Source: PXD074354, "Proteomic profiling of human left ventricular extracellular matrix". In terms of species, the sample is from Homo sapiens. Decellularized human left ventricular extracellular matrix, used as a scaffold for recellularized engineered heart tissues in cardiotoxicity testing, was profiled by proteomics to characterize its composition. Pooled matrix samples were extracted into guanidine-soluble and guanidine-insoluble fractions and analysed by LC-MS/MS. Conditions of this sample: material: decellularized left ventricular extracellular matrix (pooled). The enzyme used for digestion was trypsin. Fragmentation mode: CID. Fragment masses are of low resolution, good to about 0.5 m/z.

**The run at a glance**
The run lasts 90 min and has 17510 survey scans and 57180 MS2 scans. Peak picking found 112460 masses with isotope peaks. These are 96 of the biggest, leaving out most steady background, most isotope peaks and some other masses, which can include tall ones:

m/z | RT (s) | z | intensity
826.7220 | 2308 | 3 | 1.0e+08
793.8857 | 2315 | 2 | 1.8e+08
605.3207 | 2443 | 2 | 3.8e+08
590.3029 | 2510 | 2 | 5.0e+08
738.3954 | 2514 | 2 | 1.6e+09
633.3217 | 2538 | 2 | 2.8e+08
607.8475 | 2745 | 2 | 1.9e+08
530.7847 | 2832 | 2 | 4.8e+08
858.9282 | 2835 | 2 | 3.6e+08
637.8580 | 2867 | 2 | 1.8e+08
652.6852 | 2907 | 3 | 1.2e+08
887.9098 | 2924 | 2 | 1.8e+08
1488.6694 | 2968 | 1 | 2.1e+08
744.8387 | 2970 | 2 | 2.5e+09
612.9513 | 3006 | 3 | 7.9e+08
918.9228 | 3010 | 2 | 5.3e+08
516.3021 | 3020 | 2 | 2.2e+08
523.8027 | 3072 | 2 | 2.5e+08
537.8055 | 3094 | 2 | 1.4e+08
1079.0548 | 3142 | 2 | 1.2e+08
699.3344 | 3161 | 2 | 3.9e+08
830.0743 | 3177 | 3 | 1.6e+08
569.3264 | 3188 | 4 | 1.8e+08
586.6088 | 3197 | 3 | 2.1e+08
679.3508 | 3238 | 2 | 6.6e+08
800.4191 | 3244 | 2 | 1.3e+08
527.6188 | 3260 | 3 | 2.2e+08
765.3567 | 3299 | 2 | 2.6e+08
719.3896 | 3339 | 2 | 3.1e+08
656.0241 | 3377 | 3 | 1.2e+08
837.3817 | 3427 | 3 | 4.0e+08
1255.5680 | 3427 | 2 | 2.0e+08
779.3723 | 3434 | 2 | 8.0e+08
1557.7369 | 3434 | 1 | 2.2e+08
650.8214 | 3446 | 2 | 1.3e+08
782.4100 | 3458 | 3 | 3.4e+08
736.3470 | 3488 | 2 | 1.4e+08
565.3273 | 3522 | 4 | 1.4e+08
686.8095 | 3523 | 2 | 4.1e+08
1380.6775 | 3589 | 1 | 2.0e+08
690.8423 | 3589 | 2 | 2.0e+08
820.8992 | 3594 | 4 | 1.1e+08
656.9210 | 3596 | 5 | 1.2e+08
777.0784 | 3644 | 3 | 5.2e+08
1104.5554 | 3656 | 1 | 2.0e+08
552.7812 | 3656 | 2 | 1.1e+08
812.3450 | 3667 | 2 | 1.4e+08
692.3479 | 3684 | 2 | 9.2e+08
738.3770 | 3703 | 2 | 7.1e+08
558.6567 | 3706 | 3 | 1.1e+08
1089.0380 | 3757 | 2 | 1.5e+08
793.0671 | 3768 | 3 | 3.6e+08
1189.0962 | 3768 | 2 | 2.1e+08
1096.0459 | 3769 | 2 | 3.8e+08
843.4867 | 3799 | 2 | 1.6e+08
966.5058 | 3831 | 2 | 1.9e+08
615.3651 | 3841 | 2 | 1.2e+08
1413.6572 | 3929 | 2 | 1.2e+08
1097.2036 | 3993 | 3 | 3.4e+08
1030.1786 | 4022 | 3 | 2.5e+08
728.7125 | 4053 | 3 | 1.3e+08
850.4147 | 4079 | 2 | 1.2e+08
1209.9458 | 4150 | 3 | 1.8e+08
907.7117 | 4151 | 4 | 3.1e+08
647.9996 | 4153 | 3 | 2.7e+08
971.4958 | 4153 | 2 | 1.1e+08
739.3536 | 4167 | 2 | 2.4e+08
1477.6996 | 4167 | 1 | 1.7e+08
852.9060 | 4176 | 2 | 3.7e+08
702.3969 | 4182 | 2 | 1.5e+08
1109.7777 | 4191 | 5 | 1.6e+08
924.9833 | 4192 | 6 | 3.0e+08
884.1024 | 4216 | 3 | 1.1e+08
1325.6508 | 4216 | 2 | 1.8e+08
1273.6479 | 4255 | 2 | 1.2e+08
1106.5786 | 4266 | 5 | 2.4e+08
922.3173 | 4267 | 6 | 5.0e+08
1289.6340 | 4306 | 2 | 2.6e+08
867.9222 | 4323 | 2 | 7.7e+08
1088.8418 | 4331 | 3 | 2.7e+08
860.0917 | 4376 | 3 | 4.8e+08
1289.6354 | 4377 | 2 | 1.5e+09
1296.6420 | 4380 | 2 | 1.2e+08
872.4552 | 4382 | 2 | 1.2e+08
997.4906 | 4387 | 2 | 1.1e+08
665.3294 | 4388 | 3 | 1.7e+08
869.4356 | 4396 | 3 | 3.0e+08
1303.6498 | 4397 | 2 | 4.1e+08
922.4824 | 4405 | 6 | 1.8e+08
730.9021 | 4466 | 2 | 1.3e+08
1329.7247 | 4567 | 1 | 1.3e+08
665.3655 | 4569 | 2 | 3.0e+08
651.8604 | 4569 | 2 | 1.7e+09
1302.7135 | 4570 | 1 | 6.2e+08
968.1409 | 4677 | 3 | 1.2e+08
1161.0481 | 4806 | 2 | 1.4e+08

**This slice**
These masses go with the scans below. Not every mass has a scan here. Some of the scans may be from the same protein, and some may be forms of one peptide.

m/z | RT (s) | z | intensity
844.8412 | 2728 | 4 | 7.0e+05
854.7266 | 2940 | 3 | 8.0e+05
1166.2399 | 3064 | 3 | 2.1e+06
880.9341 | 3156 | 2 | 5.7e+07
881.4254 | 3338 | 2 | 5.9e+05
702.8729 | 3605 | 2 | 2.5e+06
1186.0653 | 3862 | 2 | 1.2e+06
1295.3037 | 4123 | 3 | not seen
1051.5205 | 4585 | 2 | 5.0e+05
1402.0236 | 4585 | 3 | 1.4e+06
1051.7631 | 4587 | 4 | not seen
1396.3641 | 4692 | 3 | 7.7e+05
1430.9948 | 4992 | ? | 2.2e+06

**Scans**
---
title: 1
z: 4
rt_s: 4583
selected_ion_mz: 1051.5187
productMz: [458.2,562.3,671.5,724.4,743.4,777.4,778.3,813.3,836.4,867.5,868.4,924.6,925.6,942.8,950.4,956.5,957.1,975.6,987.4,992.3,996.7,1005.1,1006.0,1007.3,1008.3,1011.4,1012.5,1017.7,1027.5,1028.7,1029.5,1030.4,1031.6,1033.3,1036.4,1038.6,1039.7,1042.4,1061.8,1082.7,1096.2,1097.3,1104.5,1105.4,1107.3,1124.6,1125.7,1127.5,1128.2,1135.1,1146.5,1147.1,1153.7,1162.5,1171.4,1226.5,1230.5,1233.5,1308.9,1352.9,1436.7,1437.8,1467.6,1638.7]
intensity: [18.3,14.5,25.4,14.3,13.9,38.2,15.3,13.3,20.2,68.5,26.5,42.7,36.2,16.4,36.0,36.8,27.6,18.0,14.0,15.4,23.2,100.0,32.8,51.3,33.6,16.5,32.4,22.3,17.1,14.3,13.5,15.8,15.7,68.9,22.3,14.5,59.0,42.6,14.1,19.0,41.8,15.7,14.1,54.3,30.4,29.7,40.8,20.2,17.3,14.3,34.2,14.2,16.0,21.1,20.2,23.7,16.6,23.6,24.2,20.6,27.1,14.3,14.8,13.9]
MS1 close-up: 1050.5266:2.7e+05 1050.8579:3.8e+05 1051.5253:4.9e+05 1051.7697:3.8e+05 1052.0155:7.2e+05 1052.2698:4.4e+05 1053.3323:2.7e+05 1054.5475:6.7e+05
Best match: YTLSYTAGPQGSPLSDPDVQITGN(+0.98)NIM(+15.99)LVASQPALQGPER (prob. 0.45) or YTLSYTAGPQGSPLSDPDVQITGNN(+0.98)IM(+15.99)LVASQPALQGPER (prob. 0.40)
Assignments under the best match:
- y4, 458.2
- y8, 867.5
- y8 iso1, 868.4
- y18^2, 956.5
- y19^2, 1007.3
- b20^2, 1039.7
- y10 or b10, 1082.7
- b21^2, 1096.2
- y21^2, 1127.5
- b22^2, 1146.5
- y11, 1153.7
- b12, 1226.5
- b14, 1436.7
- b14 iso1, 1437.8
- b16, 1638.7

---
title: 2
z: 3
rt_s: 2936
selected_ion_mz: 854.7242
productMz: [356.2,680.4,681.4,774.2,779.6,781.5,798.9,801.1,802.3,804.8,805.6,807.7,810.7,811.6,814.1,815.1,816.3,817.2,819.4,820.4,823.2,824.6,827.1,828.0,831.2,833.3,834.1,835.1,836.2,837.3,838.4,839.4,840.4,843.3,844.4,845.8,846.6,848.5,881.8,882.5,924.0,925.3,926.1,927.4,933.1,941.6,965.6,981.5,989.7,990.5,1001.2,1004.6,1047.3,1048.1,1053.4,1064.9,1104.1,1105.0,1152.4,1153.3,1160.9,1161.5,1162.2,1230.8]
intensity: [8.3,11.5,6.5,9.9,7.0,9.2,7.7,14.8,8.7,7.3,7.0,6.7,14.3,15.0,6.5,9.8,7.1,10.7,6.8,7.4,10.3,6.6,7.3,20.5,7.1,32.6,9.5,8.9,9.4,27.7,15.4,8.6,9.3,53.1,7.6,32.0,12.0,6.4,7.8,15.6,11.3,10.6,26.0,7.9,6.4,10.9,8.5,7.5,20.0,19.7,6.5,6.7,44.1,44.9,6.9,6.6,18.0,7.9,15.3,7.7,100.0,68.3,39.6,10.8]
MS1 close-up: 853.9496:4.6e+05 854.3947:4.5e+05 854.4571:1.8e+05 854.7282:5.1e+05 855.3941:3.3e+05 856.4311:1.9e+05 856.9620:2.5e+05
Best match: IQNLDQSC(+57.02)Q(+0.98)GTYIC(+57.02)QAHGPWGK (prob. 0.40) or IQNLDQSC(+57.02)QGTYIC(+57.02)Q(+0.98)AHGPWGK (prob. 0.35) or IQNLDQSC(+57.02)QGTYIC(+57.02)QAHGPWGK isolated at M+1 (prob. 0.05)
Assignments under the best match:
- b3, 356.2
- b7-H2O, 781.5
- y21^3, 817.2
- b14-H2O^2, 833.3
- y15^2, 882.5
- y16^2, 926.1
- b16^2, 941.6
- y17^2, 989.7
- y18^2, 1047.3
- y19^2, 1104.1
- y20^2, 1160.9

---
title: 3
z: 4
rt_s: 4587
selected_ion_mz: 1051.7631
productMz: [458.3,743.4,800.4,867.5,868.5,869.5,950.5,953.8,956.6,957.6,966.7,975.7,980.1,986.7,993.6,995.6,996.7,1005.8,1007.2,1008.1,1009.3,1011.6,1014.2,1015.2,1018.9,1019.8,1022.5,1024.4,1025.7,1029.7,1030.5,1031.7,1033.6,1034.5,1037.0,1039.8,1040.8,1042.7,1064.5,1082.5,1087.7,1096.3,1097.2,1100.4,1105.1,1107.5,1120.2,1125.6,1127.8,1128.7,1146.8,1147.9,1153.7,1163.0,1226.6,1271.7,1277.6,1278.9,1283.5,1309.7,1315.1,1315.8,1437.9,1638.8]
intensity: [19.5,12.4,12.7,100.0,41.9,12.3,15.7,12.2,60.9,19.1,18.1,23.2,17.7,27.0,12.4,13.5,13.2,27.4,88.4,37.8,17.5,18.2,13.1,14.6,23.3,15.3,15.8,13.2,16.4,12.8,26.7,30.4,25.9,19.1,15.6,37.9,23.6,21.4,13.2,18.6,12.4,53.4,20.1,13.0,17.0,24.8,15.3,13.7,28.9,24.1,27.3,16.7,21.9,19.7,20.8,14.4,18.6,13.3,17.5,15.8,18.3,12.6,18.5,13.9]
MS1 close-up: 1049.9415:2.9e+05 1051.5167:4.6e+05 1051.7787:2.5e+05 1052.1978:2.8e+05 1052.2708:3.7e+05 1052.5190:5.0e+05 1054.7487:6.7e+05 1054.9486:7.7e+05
Best match: YTLSYTAGPQGSPLSDPDVQ(+0.98)ITGN(+0.98)NIM(+15.99)LVASQPALQGPER (prob. 0.25) or YTLSYTAGPQGSPLSDPDVQ(+0.98)ITGNN(+0.98)IM(+15.99)LVASQPALQGPER (prob. 0.20) or YTLSYTAGPQGSPLSDPDVQITGN(+0.98)N(+0.98)IM(+15.99)LVASQPALQGPER (prob. 0.15) or YTLSYTAGPQGSPLSDPDVQITGN(+0.98)NIM(+15.99)LVASQPALQGPER isolated at M+1 (prob. 0.15)
Assignments under the best match:
- y4, 458.3
- b7, 800.4
- y8, 867.5
- y8 iso1, 868.5
- y18^2, 956.6
- y9, 995.6
- y19^2, 1007.2
- b20^2, 1039.8
- b10-H2O or y10-H2O, 1064.5
- y10 or b10, 1082.5
- b21-H2O^2, 1087.7
- b21^2, 1096.3
- y11, 1153.7
- b12, 1226.6
- b16, 1638.8

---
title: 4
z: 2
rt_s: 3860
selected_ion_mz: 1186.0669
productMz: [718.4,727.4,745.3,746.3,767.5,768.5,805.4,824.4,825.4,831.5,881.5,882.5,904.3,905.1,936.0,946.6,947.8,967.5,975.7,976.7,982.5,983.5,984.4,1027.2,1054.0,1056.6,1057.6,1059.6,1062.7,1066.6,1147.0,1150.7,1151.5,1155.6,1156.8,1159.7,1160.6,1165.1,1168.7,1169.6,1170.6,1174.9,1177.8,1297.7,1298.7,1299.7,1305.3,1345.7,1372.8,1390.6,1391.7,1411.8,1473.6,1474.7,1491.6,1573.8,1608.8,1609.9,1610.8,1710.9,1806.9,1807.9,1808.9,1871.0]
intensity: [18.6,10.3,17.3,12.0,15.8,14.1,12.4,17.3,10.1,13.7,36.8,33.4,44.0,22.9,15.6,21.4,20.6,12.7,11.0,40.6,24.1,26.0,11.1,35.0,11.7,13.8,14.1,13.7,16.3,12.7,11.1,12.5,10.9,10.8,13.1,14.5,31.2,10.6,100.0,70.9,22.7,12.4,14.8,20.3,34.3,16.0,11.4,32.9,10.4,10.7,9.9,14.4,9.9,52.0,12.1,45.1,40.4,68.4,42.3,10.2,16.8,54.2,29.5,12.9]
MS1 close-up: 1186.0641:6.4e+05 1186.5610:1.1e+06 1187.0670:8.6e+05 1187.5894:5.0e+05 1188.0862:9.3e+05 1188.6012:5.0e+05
Best match: unidentified

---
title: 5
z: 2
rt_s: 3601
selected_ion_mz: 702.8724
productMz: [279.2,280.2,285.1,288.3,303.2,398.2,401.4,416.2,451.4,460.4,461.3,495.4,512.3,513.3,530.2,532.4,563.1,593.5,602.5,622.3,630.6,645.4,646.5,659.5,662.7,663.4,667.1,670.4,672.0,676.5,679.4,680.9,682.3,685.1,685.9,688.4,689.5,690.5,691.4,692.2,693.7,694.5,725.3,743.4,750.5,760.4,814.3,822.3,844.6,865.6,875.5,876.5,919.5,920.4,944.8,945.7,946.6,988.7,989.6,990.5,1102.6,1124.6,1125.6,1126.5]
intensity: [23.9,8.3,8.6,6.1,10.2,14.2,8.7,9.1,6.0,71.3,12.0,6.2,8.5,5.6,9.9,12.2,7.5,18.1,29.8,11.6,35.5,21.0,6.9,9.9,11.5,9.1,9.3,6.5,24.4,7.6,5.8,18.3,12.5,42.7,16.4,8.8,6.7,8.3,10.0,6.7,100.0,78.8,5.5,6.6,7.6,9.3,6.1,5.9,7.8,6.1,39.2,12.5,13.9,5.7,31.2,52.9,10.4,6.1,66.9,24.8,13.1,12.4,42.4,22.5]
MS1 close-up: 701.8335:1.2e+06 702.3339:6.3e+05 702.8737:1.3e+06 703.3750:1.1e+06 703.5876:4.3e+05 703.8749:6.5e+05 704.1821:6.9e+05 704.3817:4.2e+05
Best match: LSSLEAQLM(+15.99)QIR (prob. 0.90)
Assignments:
- y3-H2O, 398.2
- b4, 401.4
- y3, 416.2
- b5-H2O, 512.3
- b5, 530.2
- y5, 676.5
- precursor-H2O^2, 693.7
- y7, 875.5
- y7 iso1, 876.5
- b9, 989.6
- b9 iso1, 990.5

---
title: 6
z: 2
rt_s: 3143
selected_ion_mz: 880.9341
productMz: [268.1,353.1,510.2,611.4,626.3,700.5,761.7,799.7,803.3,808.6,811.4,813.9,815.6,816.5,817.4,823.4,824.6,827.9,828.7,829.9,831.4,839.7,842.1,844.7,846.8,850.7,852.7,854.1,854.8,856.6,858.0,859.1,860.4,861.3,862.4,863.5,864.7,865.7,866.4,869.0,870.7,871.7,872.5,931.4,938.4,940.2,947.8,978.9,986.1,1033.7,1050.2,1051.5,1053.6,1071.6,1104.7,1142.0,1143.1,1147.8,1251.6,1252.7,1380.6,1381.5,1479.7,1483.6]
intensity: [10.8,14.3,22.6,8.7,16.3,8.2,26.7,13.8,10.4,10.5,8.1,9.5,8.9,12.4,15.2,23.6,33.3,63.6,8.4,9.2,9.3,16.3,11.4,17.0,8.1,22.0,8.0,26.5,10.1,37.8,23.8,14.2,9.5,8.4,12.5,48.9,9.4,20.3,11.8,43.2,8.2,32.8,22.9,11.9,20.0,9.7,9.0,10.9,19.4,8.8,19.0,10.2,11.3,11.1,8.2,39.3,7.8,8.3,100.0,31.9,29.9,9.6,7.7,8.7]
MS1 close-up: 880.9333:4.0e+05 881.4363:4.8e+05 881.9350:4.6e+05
Best match: LPAVEPTDQAQYLC(+57.02)R (prob. 0.99)
Assignments:
- b5, 510.2
- y4, 611.4
- y10^2, 626.3
- b8, 823.4
- y14^2, 824.6
- precursor-H2O^2, 871.7
- y7, 938.4
- y8, 1053.6
- y10, 1251.6
- y10 iso1, 1252.7
- y11, 1380.6
- y11 iso1, 1381.5
- y12, 1479.7

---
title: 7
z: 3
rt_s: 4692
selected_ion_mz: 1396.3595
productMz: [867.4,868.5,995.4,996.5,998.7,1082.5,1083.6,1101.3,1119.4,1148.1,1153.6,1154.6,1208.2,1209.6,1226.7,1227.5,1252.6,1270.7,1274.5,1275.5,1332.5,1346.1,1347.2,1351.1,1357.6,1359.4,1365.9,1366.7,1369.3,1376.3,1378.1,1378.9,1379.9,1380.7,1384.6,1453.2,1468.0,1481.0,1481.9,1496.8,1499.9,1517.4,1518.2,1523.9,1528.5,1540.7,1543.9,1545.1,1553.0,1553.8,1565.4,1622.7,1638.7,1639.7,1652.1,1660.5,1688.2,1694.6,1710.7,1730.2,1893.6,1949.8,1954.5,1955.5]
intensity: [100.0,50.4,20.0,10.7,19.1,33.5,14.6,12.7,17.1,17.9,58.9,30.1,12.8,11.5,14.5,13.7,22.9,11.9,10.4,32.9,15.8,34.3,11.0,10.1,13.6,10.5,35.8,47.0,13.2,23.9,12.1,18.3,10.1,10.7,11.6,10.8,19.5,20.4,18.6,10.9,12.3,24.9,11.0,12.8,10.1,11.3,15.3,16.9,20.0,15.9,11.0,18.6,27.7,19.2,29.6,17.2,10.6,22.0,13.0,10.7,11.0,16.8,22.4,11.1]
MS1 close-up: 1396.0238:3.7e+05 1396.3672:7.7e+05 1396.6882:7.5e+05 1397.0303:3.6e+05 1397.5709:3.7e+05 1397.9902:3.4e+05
Best match: YTLSYTAGPQGSPLSDPDVQITGNNIMLVASQPALQGPER isolated at M+1 (prob. 0.25) or YTLSYTAGPQGSPLSDPDVQITGN(+0.98)NIMLVASQPALQGPER (prob. 0.20) or YTLSYTAGPQGSPLSDPDVQITGNN(+0.98)IMLVASQPALQGPER (prob. 0.20) or YTLSYTAGPQGSPLSDPDVQ(+0.98)ITGNNIMLVASQPALQGPER (prob. 0.15)
Assignments under the best match:
- y8, 867.4
- y8 iso1, 868.5
- y9, 995.4
- y9 iso1, 996.5
- y19^2, 998.7
- y10 or b10, 1082.5
- y21^2, 1119.4
- y11, 1153.6
- y11 iso1, 1154.6
- y12, 1252.6
- b26^2, 1346.1
- y13, 1365.9
- y26-H2O^2, 1366.7
- b28^2, 1468.0
- y28^2, 1481.0
- y14, 1496.8
- b29^2, 1517.4
- b30-H2O^2 or y30-H2O^2, 1543.9
- y30^2 or b30^2, 1553.0
- b16, 1638.7
- b16 iso1, 1639.7
- b32^2, 1660.5
- b37^2, 1893.6
- b19, 1949.8

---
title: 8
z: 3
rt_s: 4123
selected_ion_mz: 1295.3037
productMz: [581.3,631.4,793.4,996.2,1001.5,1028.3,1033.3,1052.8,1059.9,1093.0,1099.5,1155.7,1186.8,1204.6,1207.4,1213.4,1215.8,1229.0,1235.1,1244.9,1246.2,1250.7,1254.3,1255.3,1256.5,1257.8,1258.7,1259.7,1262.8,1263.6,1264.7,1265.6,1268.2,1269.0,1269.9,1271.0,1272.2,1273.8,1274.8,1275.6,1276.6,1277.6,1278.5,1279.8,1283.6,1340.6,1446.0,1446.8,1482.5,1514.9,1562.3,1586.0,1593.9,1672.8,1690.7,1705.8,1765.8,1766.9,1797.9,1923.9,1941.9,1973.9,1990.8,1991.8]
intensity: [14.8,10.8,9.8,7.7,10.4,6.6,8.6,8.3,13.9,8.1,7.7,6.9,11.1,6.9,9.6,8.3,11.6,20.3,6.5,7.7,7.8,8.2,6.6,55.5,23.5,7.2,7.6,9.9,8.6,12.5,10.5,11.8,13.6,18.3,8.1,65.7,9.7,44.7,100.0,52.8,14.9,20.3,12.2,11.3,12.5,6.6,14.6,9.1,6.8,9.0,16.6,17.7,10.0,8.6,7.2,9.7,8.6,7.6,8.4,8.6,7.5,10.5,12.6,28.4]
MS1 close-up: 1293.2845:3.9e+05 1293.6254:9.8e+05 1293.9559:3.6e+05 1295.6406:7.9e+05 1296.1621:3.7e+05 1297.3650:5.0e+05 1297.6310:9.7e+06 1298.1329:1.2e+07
Best match: TYGLM(+15.99)DSHAVLQISSAKPSDAGTYVC(+57.02)LAQNALGTAQK isolated at M+1 (prob. 0.45) or TYGLM(+15.99)DSHAVLQISSAKPSDAGTYVC(+57.02)LAQN(+0.98)ALGTAQK (prob. 0.30) or TYGLM(+15.99)DSHAVLQISSAKPSDAGTYVC(+57.02)LAQ(+0.98)NALGTAQK (prob. 0.05) or TYGLM(+15.99)DSHAVLQISSAKPSDAGTYVC(+57.02)LAQNALGTAQ(+0.98)K (prob. 0.05)
Assignments under the best match:
- y10, 1001.5
- y20^2, 1033.3
- b11, 1204.6
- b24^2 or y36-H2O^3, 1255.3
- y12-NH3, 1257.8
- y12, 1274.8
- y12 iso1, 1275.6
- y26^2, 1340.6
- y31^2, 1593.9
- b16-H2O, 1672.8
- y17, 1765.8
- y17 iso1, 1766.9

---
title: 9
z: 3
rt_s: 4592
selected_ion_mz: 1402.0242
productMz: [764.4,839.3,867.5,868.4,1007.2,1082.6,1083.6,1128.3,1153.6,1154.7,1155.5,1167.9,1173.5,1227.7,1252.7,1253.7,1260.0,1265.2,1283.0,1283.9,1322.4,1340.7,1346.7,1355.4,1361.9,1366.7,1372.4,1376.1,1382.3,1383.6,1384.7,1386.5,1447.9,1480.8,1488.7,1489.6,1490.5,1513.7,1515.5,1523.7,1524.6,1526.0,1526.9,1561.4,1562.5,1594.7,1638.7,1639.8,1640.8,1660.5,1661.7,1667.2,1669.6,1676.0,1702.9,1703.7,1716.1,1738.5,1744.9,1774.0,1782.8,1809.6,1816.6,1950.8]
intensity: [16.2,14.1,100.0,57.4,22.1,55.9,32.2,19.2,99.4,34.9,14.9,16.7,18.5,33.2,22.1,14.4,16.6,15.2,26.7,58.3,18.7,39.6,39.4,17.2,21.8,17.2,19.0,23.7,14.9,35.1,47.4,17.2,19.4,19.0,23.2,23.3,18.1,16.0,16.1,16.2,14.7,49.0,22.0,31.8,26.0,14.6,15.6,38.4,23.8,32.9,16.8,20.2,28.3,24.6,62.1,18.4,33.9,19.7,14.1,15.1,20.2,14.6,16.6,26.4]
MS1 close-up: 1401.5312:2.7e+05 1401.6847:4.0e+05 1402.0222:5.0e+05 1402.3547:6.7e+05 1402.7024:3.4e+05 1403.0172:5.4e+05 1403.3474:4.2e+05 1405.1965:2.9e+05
Best match: YTLSYTAGPQGSPLSDPDVQITGNN(+0.98)IM(+15.99)LVASQ(+0.98)PALQGPER (prob. 0.15) or YTLSYTAGPQGSPLSDPDVQITGN(+0.98)NIM(+15.99)LVASQ(+0.98)PALQGPER (prob. 0.10) or YTLSYTAGPQGSPLSDPDVQITGNN(+0.98)IM(+15.99)LVASQPALQ(+0.98)GPER (prob. 0.10) or YTLSYTAGPQGSPLSDPDVQITGN(+0.98)NIM(+15.99)LVASQPALQ(+0.98)GPER (prob. 0.10)
Assignments under the best match:
- y8, 867.5
- y8 iso1, 868.4
- b10, 1082.6
- y21^2, 1128.3
- y24^2, 1283.9
- y13, 1366.7
- y26^2, 1384.7
- y14, 1513.7
- b15, 1523.7
- b15 iso1, 1524.6
- b29^2, 1526.0
- b30^2, 1561.4
- b16, 1638.7
- b32-H2O^2, 1660.5
- b32^2, 1669.6
- y33^2, 1702.9
- y34^2, 1738.5

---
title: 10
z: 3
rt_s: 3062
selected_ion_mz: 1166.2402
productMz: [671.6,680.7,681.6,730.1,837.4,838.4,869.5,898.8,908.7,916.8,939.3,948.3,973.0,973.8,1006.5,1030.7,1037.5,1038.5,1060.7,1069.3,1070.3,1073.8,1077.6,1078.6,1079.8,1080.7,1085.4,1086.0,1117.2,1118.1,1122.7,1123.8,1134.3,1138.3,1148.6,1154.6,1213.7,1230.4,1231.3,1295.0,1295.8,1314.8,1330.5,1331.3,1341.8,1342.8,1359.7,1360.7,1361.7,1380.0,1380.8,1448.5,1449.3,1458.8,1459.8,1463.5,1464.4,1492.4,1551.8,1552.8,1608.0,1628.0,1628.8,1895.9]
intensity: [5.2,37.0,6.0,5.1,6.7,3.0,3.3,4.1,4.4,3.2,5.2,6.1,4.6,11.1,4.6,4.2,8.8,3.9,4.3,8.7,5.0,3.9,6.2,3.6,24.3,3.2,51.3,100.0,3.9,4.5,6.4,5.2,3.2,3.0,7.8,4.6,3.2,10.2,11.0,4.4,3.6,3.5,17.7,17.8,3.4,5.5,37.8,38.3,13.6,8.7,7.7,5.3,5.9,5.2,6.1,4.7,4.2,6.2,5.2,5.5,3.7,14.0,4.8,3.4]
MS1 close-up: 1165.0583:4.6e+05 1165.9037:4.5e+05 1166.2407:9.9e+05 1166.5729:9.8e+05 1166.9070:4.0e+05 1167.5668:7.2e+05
Best match: IEPSSSHVAEGQTLDLN(+0.98)C(+57.02)VVPGQAHAQVTWHK (prob. 0.40) or IEPSSSHVAEGQ(+0.98)TLDLNC(+57.02)VVPGQAHAQVTWHK (prob. 0.25) or IEPSSSHVAEGQTLDLNC(+57.02)VVPGQ(+0.98)AHAQVTWHK (prob. 0.10) or IEPSSSHVAEGQTLDLNC(+57.02)VVPGQAHAQVTWHK isolated at M+1 (prob. 0.05)
Assignments under the best match:
- y12^2, 680.7
- b8, 837.4
- b8 iso1, 838.4
- y7, 869.5
- y17^2, 973.8
- y8, 1006.5
- b10, 1037.5
- b10 iso1, 1038.5
- b20^2, 1069.3
- y9, 1077.6
- y9 iso1, 1078.6
- y30^3, 1085.4
- b21^2, 1118.1
- y22^2, 1230.4
- b25^2, 1314.8
- y24^2, 1330.5
- y12-NH3, 1342.8
- y12, 1359.7
- y12 iso1, 1360.7
- y25^2, 1380.0
- y13, 1458.8
- y27^2, 1492.4
- b15, 1551.8
- b15 iso1, 1552.8
- y30^2, 1628.0

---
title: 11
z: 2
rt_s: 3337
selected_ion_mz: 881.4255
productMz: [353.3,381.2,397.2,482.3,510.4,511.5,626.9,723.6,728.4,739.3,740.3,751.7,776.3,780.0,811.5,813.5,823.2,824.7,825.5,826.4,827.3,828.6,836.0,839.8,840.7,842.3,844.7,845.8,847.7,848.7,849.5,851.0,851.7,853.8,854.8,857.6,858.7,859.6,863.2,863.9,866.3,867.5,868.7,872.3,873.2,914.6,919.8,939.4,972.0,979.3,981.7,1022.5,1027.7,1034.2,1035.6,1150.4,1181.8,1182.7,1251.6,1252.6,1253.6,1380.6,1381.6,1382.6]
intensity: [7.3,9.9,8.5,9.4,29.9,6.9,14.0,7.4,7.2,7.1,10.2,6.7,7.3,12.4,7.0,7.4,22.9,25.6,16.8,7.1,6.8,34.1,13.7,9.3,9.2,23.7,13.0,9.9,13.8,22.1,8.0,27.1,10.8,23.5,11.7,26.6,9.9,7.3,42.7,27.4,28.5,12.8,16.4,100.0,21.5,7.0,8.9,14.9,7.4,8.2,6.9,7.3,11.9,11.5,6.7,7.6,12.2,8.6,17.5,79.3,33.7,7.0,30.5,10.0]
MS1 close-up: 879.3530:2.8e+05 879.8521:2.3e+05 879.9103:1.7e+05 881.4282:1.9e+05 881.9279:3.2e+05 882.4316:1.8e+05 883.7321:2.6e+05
Best match: LPAVEPTDQAQ(+0.98)YLC(+57.02)R (prob. 0.90)
Assignments:
- a4, 353.3
- b4, 381.2
- a5, 482.3
- b5, 510.4
- b5 iso1, 511.5
- y10^2, 626.9
- y5, 740.3
- y13^2, 776.3
- y6, 811.5
- precursor-H2O^2, 872.3
- y7, 939.4
- b10, 1022.5
- y10, 1252.6
- y10 iso1, 1253.6
- y11, 1381.6
- y11 iso1, 1382.6

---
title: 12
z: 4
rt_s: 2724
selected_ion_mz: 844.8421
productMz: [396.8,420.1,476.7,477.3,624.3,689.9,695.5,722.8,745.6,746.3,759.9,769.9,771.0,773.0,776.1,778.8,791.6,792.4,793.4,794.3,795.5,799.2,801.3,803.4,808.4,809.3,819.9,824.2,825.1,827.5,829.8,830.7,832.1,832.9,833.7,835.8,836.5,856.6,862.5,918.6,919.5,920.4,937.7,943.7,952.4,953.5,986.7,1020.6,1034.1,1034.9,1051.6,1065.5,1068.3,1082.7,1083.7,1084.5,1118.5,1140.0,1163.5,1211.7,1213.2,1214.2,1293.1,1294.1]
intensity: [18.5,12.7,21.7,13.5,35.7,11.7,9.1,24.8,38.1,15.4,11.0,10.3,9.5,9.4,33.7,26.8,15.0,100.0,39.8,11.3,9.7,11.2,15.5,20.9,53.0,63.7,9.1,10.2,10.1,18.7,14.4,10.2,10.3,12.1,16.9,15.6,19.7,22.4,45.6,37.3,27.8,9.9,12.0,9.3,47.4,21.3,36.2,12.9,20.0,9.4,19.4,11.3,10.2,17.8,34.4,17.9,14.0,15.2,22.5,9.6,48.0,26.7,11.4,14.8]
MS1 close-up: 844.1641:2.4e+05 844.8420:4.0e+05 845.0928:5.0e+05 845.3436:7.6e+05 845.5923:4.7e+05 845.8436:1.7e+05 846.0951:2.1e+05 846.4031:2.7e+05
Best match: DRPC(+57.02)QN(+0.98)GGQC(+57.02)HDSESSSYVC(+57.02)VC(+57.02)PAGFTGSR (prob. 0.70) or DRPC(+57.02)QNGGQ(+0.98)C(+57.02)HDSESSSYVC(+57.02)VC(+57.02)PAGFTGSR (prob. 0.10) or DRPC(+57.02)Q(+0.98)NGGQC(+57.02)HDSESSSYVC(+57.02)VC(+57.02)PAGFTGSR (prob. 0.10)
Assignments under the best match:
- y8^2, 396.8
- y4, 420.1
- y6, 624.3
- y7, 695.5
- b20^3, 776.1
- y8, 792.4
- y8 iso1, 793.4
- b21^3, 809.3
- y15^2, 824.2
- b22^3, 862.5
- b24^3, 918.6
- y9, 952.4
- y9 iso1, 953.5
- b26^3, 986.7
- y10, 1051.6
- b29^3, 1068.3
- b19^2, 1083.7
- b20^2, 1163.5
- y11, 1211.7
- b21^2, 1213.2
- b22^2, 1293.1

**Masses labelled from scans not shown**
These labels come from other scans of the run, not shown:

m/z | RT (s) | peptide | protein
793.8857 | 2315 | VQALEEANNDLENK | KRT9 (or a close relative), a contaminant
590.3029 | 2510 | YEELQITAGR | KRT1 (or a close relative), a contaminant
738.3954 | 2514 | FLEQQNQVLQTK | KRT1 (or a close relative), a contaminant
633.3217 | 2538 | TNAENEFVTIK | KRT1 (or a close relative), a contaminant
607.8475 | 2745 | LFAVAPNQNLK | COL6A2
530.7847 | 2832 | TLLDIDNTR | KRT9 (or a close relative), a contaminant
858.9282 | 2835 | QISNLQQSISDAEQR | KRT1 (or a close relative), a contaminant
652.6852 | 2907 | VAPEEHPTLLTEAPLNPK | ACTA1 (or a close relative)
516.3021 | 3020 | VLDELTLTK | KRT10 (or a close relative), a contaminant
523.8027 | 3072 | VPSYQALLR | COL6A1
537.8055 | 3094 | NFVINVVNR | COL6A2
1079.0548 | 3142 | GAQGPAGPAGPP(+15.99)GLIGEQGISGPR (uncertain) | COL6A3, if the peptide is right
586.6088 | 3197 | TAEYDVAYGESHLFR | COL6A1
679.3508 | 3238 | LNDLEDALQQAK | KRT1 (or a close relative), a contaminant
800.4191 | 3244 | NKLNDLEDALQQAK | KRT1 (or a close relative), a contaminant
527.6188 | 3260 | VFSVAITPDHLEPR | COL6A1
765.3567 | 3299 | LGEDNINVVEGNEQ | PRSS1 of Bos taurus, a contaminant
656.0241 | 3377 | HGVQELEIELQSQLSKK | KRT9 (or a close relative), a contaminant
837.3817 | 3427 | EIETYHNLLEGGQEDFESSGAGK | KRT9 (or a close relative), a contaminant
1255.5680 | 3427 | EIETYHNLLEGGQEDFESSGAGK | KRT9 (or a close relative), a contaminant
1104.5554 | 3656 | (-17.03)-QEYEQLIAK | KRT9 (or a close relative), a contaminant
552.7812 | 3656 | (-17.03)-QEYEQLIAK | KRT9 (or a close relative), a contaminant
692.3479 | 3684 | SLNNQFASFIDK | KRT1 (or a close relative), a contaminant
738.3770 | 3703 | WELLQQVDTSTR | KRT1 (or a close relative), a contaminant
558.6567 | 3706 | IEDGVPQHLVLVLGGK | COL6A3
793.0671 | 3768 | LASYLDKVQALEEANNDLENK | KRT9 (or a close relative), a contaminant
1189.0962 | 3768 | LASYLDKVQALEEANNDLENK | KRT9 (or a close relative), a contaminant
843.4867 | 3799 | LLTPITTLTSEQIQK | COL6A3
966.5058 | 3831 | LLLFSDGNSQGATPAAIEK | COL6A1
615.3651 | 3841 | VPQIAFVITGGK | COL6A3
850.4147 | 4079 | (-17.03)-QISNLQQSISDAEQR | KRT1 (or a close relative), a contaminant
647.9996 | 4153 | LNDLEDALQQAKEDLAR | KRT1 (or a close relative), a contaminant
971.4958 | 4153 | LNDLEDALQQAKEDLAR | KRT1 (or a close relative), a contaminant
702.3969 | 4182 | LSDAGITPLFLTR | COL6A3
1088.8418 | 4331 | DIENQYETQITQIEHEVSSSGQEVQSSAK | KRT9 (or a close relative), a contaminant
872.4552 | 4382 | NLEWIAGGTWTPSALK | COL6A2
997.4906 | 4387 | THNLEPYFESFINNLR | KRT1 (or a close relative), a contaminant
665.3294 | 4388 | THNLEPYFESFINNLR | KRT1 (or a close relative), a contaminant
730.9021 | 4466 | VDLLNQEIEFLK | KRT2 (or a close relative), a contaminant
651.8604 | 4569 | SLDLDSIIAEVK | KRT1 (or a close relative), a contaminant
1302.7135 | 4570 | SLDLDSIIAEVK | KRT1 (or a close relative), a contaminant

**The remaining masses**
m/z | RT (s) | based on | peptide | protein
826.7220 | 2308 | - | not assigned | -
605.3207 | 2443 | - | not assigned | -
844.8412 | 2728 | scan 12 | DRPC(+57.02)QN(+0.98)GGQC(+57.02)HDSESSSYVC(+57.02)VC(+57.02)PAGFTGSR (site uncertain) | HSPG2
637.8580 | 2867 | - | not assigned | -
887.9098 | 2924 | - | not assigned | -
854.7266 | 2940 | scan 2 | IQNLDQSC(+57.02)Q(+0.98)GTYIC(+57.02)QAHGPWGK (only a guess) | HSPG2, if the peptide is right
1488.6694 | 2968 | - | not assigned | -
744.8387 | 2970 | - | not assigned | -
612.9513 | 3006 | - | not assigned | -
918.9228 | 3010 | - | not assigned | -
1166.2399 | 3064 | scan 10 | IEPSSSHVAEGQTLDLN(+0.98)C(+57.02)VVPGQAHAQVTWHK (only a guess) | HSPG2, if the peptide is right
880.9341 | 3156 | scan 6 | LPAVEPTDQAQYLC(+57.02)R | HSPG2
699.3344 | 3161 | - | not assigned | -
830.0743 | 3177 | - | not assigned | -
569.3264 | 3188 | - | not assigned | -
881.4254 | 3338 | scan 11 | LPAVEPTDQAQ(+0.98)YLC(+57.02)R | HSPG2
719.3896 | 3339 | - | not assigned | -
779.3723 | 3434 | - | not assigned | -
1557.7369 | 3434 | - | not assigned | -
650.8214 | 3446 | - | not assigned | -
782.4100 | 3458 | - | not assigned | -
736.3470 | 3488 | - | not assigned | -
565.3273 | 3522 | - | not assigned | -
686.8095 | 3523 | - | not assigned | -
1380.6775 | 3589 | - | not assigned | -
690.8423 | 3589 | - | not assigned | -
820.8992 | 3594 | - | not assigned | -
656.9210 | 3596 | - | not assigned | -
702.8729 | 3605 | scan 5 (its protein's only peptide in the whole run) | LSSLEAQLM(+15.99)QIR | KRT20 (or a close relative) (rests on one peptide)
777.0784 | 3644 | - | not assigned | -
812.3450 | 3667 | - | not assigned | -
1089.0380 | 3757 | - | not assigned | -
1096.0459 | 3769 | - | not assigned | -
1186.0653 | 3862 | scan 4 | not assigned | -
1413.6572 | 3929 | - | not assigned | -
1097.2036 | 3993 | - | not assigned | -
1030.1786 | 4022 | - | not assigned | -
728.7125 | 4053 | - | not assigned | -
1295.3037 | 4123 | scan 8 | TYGLM(+15.99)DSHAVLQISSAKPSDAGTYVC(+57.02)LAQNALGTAQK isolated at M+1 (uncertain) | HSPG2
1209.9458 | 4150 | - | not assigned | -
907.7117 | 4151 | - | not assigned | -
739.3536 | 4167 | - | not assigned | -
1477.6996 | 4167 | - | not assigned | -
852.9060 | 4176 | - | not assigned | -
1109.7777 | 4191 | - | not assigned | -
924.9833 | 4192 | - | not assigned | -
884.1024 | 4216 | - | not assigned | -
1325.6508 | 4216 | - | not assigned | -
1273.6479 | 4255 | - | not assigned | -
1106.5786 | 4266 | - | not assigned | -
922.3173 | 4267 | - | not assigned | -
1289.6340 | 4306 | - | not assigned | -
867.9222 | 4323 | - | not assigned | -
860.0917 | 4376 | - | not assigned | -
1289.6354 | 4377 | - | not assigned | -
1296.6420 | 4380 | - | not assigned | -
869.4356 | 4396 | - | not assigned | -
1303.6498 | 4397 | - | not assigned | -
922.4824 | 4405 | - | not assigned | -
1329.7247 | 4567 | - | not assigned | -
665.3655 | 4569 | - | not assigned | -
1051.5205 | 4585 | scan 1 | YTLSYTAGPQGSPLSDPDVQITGN(+0.98)NIM(+15.99)LVASQPALQGPER (site uncertain) | HSPG2
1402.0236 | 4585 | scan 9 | YTLSYTAGPQGSPLSDPDVQITGNN(+0.98)IM(+15.99)LVASQ(+0.98)PALQGPER (only a guess) | HSPG2, if the peptide is right
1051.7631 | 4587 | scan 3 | YTLSYTAGPQGSPLSDPDVQ(+0.98)ITGN(+0.98)NIM(+15.99)LVASQPALQGPER (only a guess) | HSPG2, if the peptide is right
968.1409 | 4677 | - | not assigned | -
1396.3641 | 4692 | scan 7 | YTLSYTAGPQGSPLSDPDVQITGNNIMLVASQPALQGPER isolated at M+1 (only a guess) | HSPG2, if the peptide is right
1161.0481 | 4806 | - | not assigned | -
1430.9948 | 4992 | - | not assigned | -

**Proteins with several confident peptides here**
- Scans 1, 6, 8, 11 and 12: 4 peptides of Basement membrane-specific heparan sulfate proteoglycan core protein (HSPG2, P98160). These scans cover residues 1417-1456, 1920-1934, 3160-3196 and 3850-3879 of its 4391 residues. Scans 2, 3, 7, 9 and 10 may belong here too.